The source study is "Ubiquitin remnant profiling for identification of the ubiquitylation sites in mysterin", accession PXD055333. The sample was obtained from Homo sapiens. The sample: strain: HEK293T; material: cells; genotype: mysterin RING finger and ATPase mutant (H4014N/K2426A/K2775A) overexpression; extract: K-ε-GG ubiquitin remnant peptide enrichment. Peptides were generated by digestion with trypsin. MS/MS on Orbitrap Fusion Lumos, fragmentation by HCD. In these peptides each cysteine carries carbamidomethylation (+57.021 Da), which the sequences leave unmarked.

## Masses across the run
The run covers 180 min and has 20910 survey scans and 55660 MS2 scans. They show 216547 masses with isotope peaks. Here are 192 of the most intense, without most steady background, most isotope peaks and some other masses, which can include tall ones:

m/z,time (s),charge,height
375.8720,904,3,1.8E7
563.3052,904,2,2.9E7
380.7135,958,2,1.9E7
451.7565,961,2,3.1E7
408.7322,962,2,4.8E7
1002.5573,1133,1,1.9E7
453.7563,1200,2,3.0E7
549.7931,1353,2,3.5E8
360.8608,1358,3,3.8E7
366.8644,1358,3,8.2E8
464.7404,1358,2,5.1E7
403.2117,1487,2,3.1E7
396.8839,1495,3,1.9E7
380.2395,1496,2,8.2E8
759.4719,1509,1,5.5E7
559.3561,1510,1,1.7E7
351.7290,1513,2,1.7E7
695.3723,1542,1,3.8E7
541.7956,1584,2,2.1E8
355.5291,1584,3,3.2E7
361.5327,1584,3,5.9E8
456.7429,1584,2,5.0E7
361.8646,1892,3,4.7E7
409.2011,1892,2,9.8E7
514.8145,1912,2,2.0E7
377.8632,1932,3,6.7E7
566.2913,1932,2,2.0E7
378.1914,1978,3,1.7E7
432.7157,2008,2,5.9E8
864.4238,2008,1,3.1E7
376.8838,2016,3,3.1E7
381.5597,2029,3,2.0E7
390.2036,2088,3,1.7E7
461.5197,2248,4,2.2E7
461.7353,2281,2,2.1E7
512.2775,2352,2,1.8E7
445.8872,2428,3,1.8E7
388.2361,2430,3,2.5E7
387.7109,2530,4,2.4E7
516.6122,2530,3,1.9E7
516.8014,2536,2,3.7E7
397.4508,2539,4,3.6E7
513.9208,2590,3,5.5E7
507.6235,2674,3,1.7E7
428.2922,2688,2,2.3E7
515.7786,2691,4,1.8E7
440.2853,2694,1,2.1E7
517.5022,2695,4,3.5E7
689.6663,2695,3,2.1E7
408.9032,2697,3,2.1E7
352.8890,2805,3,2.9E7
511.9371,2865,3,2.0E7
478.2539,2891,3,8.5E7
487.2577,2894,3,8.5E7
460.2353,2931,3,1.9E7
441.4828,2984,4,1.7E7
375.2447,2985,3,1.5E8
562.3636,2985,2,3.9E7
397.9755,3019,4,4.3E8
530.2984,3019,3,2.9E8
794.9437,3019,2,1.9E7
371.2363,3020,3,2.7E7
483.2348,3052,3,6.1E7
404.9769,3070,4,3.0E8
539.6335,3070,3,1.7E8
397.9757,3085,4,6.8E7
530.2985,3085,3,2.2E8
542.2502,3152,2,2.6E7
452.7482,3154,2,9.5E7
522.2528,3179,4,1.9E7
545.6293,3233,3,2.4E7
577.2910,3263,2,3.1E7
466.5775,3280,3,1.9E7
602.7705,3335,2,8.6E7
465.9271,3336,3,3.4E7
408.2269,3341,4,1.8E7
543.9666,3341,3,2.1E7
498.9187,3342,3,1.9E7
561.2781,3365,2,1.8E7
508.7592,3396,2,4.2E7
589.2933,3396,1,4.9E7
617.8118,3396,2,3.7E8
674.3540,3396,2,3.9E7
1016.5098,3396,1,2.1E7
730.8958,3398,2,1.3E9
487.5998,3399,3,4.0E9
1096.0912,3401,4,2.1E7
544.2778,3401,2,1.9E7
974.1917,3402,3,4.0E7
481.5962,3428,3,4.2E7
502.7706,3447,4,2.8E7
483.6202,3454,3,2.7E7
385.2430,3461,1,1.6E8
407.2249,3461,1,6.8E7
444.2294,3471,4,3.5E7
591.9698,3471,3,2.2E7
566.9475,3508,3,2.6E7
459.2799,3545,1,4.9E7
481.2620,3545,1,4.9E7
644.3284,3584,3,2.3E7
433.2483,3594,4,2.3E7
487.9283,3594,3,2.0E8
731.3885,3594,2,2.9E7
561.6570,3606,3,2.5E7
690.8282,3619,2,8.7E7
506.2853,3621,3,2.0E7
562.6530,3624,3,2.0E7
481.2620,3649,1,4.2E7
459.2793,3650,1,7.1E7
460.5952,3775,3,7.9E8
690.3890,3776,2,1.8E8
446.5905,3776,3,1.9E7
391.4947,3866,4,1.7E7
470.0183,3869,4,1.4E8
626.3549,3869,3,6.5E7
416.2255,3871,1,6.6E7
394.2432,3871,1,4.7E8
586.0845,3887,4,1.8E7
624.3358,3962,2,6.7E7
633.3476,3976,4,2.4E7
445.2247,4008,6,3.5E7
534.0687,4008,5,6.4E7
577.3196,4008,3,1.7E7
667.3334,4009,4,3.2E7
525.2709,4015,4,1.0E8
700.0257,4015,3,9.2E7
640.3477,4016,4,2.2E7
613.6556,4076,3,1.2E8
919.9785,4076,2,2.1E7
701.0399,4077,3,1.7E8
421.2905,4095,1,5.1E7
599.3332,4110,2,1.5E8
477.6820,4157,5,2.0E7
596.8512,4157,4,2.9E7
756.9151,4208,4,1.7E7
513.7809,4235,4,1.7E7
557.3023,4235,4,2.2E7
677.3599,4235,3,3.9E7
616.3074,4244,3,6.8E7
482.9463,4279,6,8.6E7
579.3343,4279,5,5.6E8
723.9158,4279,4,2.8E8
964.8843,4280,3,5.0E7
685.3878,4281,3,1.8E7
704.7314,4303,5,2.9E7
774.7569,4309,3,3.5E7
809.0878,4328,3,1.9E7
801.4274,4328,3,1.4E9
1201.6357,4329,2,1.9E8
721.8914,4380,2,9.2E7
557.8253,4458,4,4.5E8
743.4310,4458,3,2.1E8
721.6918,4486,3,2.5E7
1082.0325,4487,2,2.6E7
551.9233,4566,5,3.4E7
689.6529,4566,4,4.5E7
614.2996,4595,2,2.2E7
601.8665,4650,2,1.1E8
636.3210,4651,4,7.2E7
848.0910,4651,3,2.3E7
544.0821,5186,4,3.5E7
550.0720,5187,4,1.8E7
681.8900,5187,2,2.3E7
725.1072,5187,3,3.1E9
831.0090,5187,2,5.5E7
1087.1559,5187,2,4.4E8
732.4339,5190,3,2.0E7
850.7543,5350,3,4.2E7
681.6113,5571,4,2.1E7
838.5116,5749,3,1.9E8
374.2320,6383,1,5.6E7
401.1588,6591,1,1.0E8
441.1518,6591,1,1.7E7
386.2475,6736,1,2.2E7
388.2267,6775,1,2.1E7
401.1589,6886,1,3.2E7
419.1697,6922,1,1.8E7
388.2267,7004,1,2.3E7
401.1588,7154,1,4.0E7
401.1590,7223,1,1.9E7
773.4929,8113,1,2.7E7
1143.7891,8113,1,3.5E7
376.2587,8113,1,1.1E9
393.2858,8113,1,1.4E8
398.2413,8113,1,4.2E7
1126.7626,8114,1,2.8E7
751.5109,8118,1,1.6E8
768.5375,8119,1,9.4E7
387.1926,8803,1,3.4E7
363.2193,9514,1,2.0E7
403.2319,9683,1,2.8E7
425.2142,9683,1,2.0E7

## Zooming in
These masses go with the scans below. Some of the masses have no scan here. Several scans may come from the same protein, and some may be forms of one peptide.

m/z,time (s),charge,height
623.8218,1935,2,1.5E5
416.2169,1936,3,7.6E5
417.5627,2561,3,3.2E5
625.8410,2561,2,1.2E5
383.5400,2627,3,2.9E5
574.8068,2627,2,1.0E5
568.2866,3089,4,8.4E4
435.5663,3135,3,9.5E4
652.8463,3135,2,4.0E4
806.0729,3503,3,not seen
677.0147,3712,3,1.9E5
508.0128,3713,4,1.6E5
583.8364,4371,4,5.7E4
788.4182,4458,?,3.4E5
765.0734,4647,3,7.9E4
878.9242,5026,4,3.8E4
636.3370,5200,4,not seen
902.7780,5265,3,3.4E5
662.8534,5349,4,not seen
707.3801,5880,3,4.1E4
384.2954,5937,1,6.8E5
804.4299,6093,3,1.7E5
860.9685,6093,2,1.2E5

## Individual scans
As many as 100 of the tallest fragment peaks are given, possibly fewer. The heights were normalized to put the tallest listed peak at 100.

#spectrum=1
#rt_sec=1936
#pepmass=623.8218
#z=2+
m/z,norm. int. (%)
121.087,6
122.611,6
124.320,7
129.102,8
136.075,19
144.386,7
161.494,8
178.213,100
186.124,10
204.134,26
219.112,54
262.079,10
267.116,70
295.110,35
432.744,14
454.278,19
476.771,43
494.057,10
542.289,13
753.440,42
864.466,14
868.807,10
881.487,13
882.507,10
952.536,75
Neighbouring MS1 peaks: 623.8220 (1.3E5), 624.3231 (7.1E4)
Plausible peptides:
#1 YMAQGK(gg)HIGK - 0.99
Protein: Fatty acid synthase (FASN, P49327)
Peak identities: 204.134 is y2+; 454.278 is y4+; 753.440 is y6+; 881.487 is y7+; 952.536 is y8+; 476.771 is y8++; 542.289 is y9++; 295.110 is b2+; 129.102 is y1-H2O+; 186.124 is y2-H2O+; 864.466 is y7-NH3+; 432.744 is y7-NH3++; 267.116 is a2+; 136.075 is imm. Y

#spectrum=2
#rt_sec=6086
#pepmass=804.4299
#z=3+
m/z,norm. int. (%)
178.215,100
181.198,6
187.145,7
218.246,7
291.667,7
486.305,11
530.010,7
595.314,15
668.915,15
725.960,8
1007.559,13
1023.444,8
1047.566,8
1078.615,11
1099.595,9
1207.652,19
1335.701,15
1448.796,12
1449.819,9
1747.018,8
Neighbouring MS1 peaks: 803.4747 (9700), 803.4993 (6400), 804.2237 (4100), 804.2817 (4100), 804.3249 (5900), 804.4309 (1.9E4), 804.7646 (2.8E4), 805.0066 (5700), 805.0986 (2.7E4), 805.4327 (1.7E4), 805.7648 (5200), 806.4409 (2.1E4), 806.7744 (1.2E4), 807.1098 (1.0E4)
Plausible peptides:
#1 ITSCIFQLLQEAGIK(gg)TAFTR - 0.90
Protein: Bifunctional phosphoribosylaminoimidazole carboxylase/phosphoribosylaminoimidazole succinocarboxamide synthetase (PAICS, P22234)
Peak identities: 595.314 is y5+; 1007.559 is y8+; 1078.615 is y9+; 1207.652 is y10+; 1335.701 is y11+; 1448.796 is y12+; 187.145 is a2+

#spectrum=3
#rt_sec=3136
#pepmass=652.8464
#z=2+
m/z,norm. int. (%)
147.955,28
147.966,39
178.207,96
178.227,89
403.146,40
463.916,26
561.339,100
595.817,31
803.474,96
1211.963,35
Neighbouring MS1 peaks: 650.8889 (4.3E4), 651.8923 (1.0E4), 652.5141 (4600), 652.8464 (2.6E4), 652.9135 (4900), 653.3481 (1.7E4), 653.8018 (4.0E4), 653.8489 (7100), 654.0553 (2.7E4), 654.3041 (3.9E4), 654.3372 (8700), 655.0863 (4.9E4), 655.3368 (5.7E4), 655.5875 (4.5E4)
Plausible peptides:
#1 SDEAVK(gg)PFGLK - 0.90
Protein: Fatty acid synthase (FASN, P49327)
Peak identities: 561.339 is y5+; 803.474 is y6+; 403.146 is b4+

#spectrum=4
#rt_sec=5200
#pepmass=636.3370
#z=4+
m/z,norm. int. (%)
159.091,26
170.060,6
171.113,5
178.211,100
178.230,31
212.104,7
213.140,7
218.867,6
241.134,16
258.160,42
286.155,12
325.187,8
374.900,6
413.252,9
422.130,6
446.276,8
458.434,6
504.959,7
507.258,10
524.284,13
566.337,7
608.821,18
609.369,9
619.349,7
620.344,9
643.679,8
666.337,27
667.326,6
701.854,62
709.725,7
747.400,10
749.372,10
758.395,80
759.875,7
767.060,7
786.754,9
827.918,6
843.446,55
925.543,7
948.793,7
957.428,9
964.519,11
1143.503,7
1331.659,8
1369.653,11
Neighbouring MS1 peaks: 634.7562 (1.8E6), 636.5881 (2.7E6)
Plausible peptides:
#1 WVESLK(gg)GILADEDSSRPVWLK - 0.90
Protein: Fatty acid synthase (FASN, P49327)
Peak identities: 446.276 is y3+; 608.821 is y10++; 1331.659 is y11+; 666.337 is y11++; 701.854 is y12++; 758.395 is y13++; 843.446 is y15++; 964.519 is y16++; 286.155 is b2+; 258.160 is a2+; 171.113 is int(GI); 413.252 is int(LK(gg)G); 159.091 is imm. W

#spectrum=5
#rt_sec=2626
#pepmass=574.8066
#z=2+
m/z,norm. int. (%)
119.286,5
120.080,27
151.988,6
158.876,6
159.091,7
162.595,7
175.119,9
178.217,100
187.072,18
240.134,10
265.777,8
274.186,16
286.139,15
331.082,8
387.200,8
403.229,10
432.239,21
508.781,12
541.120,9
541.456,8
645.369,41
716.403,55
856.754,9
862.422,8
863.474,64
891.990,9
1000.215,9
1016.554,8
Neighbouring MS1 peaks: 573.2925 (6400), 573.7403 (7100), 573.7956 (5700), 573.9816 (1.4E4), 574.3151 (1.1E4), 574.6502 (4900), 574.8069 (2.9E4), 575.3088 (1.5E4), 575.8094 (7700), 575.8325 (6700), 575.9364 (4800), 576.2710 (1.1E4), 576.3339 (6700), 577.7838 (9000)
Plausible peptides:
#1 EGVFAK(gg)EVR - 0.99
Protein: Fatty acid synthase (FASN, P49327)
Peak identities: 175.119 is y1+; 274.186 is y2+; 403.229 is y3+; 645.369 is y4+; 716.403 is y5+; 863.474 is y6+; 432.239 is y6++; 187.072 is b2+; 286.139 is b3+; 120.080 is imm. F

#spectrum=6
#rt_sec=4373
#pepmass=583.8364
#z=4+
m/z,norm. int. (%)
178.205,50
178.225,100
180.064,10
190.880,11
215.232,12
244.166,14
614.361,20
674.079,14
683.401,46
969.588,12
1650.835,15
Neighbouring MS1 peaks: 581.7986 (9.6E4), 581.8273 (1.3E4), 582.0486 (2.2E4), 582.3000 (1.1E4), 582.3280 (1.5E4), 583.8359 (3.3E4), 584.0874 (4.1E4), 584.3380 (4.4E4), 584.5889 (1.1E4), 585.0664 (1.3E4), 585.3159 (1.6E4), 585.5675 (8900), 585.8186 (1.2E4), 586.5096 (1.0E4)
Plausible peptides:
#1 VVVQVLAEEPEAVLK(gg)GAK(gg)PK - 0.35
Protein: Fatty acid synthase (FASN, P49327), if the peptide is right
Peak identities: 244.166 is y2+; 614.361 is y5+; 969.588 is y7+; 683.401 is y11++

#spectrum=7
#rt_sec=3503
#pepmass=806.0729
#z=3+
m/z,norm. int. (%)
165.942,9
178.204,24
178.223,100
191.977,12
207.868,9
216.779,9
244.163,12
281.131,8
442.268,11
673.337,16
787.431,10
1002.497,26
Plausible peptides:
#1 KLQELSSK(gg)ADEASELACPTPK - 0.35
#2 K(gg)LQELSSKADEASELACPTPK - 0.25
The doubt is over which residue is modified.
Protein: Fatty acid synthase (FASN, P49327), if the peptide is right
Peak identities (best match): 244.163 is y2+; 442.268 is y4+; 673.337 is y6+; 1002.497 is y9+

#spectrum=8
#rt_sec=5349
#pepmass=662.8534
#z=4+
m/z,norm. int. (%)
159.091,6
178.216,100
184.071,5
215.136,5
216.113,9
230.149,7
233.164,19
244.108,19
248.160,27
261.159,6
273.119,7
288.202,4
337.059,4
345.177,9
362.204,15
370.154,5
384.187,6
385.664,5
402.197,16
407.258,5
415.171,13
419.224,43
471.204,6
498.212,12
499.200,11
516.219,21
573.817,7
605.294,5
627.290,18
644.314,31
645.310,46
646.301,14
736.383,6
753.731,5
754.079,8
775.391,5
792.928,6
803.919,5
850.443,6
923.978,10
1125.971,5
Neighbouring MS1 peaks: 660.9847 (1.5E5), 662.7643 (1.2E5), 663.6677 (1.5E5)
Plausible peptides:
#1 FLEIGK(gg)FDLSQNHPLGM(ox)AIFLK - 0.90
Protein: Fatty acid synthase (FASN, P49327)
Peak identities: 407.258 is y3+; 736.383 is y13++; 792.928 is y14++; 850.443 is y15++; 923.978 is y16++; 753.731 is y19+++; 261.159 is b2+; 233.164 is a2+; 362.204 is a3+

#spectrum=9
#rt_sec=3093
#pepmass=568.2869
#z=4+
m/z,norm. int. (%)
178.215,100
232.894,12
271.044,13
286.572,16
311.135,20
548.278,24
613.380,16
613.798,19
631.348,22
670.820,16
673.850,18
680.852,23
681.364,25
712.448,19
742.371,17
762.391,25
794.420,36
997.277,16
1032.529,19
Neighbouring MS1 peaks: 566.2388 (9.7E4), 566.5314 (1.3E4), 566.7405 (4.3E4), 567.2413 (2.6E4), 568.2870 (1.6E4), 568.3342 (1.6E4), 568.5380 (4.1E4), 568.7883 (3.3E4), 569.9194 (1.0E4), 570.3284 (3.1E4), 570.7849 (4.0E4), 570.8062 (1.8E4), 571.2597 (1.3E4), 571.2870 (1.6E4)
Plausible peptides:
#1 ERPAYAVHGNMLHYVK(gg)DR - 0.90
Protein: Coatomer subunit alpha (COPA, P53621)
Peak identities: 631.348 is y4+; 794.420 is y5+; 673.850 is y10++; 742.371 is y11++; 548.278 is b10++; 613.798 is b11++

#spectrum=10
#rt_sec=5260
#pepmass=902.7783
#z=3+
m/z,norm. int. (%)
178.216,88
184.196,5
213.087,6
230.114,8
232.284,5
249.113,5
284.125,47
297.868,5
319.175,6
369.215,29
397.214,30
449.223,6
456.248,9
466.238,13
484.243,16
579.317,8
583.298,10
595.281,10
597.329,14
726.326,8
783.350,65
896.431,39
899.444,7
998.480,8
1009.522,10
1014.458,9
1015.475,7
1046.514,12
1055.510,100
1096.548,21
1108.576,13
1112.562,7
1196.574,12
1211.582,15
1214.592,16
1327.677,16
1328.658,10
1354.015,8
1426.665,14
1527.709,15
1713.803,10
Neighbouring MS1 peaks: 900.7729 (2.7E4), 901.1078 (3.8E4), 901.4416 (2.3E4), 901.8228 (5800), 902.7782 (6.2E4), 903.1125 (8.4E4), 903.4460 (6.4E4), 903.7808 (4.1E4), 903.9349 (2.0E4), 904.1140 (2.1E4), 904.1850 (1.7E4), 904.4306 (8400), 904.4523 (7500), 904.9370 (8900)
Plausible peptides:
#1 LSPDAIPGK(gg)WTSQDSLLGMEFSGR - 0.99
Protein: Fatty acid synthase (FASN, P49327)
Peak identities: 319.175 is y3+; 466.238 is y4+; 595.281 is y5+; 726.326 is y6+; 783.350 is y7+; 896.431 is y8+; 1009.522 is y9+; 1096.548 is y10+; 1211.582 is y11+; 1426.665 is y13+; 1527.709 is y14+; 1713.803 is y15+; 1055.510 is y18++; 484.243 is b5+; 597.329 is b6+; 449.223 is y4-NH3+; 998.480 is y17-NH3++; 1046.514 is y18-H2O++; 1196.574 is y21-NH3++; 579.317 is b6-H2O+; 456.248 is a5+; 213.087 is int(PD); 284.125 is int(PDA); 583.298 is int(PGK(gg)W)

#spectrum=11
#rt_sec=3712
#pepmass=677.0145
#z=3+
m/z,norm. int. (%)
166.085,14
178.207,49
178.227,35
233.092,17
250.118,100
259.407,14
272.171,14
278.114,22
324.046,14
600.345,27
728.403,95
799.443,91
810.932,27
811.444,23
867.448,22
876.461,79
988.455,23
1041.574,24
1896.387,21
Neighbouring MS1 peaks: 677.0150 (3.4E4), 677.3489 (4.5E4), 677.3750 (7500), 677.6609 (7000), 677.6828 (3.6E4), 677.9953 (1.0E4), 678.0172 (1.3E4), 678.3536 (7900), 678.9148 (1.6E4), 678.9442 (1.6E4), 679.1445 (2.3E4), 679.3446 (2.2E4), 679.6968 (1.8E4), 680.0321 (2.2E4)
Plausible peptides:
#1 NYMSEHLLK(gg)AGANITPR - 0.90
Protein: Serine/threonine-protein kinase PLK1 (PLK1, P53350)
Peak identities: 272.171 is y2+; 600.345 is y5+; 728.403 is y7+; 799.443 is y8+; 1041.574 is y9+; 810.932 is y14++; 876.461 is y15++; 278.114 is b2+; 988.455 is b8+; 867.448 is y15-H2O++; 250.118 is a2+

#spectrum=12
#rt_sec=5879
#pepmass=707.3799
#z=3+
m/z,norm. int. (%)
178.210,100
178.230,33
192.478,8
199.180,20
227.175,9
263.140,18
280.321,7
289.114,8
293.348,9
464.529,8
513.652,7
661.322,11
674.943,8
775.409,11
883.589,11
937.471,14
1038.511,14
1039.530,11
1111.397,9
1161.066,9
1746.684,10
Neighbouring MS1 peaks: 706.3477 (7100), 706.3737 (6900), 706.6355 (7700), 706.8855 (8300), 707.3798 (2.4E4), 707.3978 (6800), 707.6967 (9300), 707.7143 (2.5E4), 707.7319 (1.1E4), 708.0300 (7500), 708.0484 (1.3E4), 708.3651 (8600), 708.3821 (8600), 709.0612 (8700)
Plausible peptides:
#1 LILCPLMAAVTYIDEK(gg)R - 0.90
Protein: Serine/threonine-protein kinase PLK1 (PLK1, P53350)
Peak identities: 661.322 is y4+; 937.471 is y6+; 1038.511 is y7+; 227.175 is b2+; 199.180 is a2+

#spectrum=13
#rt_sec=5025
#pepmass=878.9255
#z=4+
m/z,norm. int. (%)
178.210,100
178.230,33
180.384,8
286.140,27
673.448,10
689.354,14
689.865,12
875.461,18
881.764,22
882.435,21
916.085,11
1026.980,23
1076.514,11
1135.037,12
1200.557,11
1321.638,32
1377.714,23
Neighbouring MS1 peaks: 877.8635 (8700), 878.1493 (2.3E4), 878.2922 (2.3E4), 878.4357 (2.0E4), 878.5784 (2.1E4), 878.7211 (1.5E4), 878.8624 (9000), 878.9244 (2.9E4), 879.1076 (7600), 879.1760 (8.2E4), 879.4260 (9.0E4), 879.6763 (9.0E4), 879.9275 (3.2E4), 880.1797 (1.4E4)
Plausible peptides:
#1 DGLLENQTPEFFQDVCK(gg)PK(gg)YSGTLNLDR - 0.25
Protein: Fatty acid synthase (FASN, P49327), if the peptide is right
Peak identities: 875.461 is y8+; 1377.714 is y11+; 689.354 is y11++; 1135.037 is y17++; 1321.638 is y20++; 1076.514 is y25+++; 286.140 is b3+

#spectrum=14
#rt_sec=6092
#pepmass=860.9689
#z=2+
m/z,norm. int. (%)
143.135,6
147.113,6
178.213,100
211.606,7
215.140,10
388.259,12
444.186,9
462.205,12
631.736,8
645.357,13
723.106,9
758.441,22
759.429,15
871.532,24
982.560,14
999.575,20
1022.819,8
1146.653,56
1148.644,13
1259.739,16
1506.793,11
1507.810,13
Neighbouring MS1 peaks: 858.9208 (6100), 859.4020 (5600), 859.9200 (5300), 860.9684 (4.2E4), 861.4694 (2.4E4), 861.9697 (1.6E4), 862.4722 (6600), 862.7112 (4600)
Plausible peptides:
#1 ITSCIFQLLQEAGIK - 0.99
Protein: Bifunctional phosphoribosylaminoimidazole carboxylase/phosphoribosylaminoimidazole succinocarboxamide synthetase (PAICS, P22234)
Peak identities: 147.113 is y1+; 388.259 is y4+; 645.357 is y6+; 758.441 is y7+; 871.532 is y8+; 999.575 is y9+; 1146.653 is y10+; 1259.739 is y11+; 1506.793 is y13+; 215.140 is b2+; 462.205 is b4+; 982.560 is y9-NH3+; 444.186 is b4-H2O+

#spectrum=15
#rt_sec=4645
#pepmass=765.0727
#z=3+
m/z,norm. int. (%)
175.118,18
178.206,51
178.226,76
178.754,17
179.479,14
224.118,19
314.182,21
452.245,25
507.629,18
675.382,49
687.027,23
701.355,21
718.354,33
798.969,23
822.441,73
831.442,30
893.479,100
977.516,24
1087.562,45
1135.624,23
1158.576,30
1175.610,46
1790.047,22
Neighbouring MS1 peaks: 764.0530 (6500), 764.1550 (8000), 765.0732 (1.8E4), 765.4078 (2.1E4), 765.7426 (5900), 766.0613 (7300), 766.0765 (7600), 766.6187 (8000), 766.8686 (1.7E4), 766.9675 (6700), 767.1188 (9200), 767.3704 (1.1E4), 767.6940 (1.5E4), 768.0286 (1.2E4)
Plausible peptides:
#1 (pyro)-QVLHGEALAGQAK(gg)AFSAAASLR - 0.90
Protein: Adenylyltransferase and sulfurtransferase MOCS3 (MOCS3, O95396)
Peak identities: 175.118 is y1+; 675.382 is y7+; 822.441 is y8+; 893.479 is y9+; 1135.624 is y10+; 718.354 is b7+; 831.442 is b8+; 1087.562 is b11+; 1158.576 is b12+; 314.182 is int(AK(gg))

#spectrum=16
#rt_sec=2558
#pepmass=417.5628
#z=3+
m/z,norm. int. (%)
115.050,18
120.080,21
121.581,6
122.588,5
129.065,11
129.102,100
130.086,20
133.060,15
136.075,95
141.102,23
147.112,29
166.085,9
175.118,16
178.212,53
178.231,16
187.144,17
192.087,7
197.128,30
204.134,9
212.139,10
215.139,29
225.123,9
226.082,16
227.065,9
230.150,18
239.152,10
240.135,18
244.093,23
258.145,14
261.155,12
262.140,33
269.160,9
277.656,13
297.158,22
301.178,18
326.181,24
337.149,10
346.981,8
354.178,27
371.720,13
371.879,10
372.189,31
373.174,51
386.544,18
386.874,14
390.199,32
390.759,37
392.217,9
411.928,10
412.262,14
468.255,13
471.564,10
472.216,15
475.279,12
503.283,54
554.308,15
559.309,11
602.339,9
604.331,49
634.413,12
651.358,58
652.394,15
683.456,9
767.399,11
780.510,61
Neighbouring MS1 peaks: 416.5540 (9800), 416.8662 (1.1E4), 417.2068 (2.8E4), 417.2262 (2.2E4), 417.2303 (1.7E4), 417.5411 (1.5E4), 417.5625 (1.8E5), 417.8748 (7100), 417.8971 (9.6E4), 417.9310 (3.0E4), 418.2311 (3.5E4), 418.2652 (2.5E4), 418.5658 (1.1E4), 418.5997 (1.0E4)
Plausible peptides:
#1 QK(gg)LYTLQDK - 0.99
Protein: Fatty acid synthase (FASN, P49327)
Peak identities: 147.112 is y1+; 262.140 is y2+; 390.199 is y3+; 503.283 is y4+; 604.331 is y5+; 767.399 is y6+; 129.102 is y1-H2O+; 130.086 is y1-NH3+; 372.189 is y3-H2O+; 373.174 is y3-NH3+; 354.178 is b2-NH3+; 136.075 is imm. Y

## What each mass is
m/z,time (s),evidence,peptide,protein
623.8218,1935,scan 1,YMAQGK(gg)HIGK,FASN
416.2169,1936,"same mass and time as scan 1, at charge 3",YMAQGK(gg)HIGK,FASN
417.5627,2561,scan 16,QK(gg)LYTLQDK,FASN
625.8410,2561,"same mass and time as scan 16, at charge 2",QK(gg)LYTLQDK,FASN
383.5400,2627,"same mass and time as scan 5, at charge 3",EGVFAK(gg)EVR,FASN
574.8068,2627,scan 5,EGVFAK(gg)EVR,FASN
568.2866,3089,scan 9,ERPAYAVHGNMLHYVK(gg)DR,COPA
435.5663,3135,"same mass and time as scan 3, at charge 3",SDEAVK(gg)PFGLK,FASN
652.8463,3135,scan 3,SDEAVK(gg)PFGLK,FASN
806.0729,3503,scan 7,KLQELSSK(gg)ADEASELACPTPK (only a guess),"FASN, if the peptide is right"
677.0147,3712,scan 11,NYMSEHLLK(gg)AGANITPR,PLK1
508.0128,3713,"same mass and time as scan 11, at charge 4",NYMSEHLLK(gg)AGANITPR,PLK1
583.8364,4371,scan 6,VVVQVLAEEPEAVLK(gg)GAK(gg)PK (only a guess),"FASN, if the peptide is right"
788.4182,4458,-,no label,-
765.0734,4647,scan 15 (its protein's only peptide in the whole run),(pyro)-QVLHGEALAGQAK(gg)AFSAAASLR,MOCS3 (rests on one peptide)
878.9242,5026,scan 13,DGLLENQTPEFFQDVCK(gg)PK(gg)YSGTLNLDR (only a guess),"FASN, if the peptide is right"
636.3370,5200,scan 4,WVESLK(gg)GILADEDSSRPVWLK,FASN
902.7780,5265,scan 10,LSPDAIPGK(gg)WTSQDSLLGMEFSGR,FASN
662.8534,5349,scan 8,FLEIGK(gg)FDLSQNHPLGM(ox)AIFLK,FASN
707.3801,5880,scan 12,LILCPLMAAVTYIDEK(gg)R,PLK1
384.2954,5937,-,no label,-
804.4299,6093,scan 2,ITSCIFQLLQEAGIK(gg)TAFTR,PAICS
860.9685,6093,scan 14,ITSCIFQLLQEAGIK,PAICS

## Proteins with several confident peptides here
- Scans 1, 3, 4, 5, 8, 10 and 16: 7 peptides of Fatty acid synthase (FASN, P49327). These scans cover residues 523-533, 668-676, 1064-1072, 1424-1444, 1583-1606, 1766-1787 and 1842-1851 of its 2511 residues. Scans 6, 7 and 13 may belong here too.
- Scans 2 and 14: 2 peptides of Bifunctional phosphoribosylaminoimidazole carboxylase/phosphoribosylaminoimidazole succinocarboxamide synthetase (PAICS, P22234). These scans cover residues 60-79 of its 425 residues.
- Scans 11 and 12: 2 peptides of Serine/threonine-protein kinase PLK1 (PLK1, P53350). These scans cover residues 484-500 and 541-557 of its 603 residues.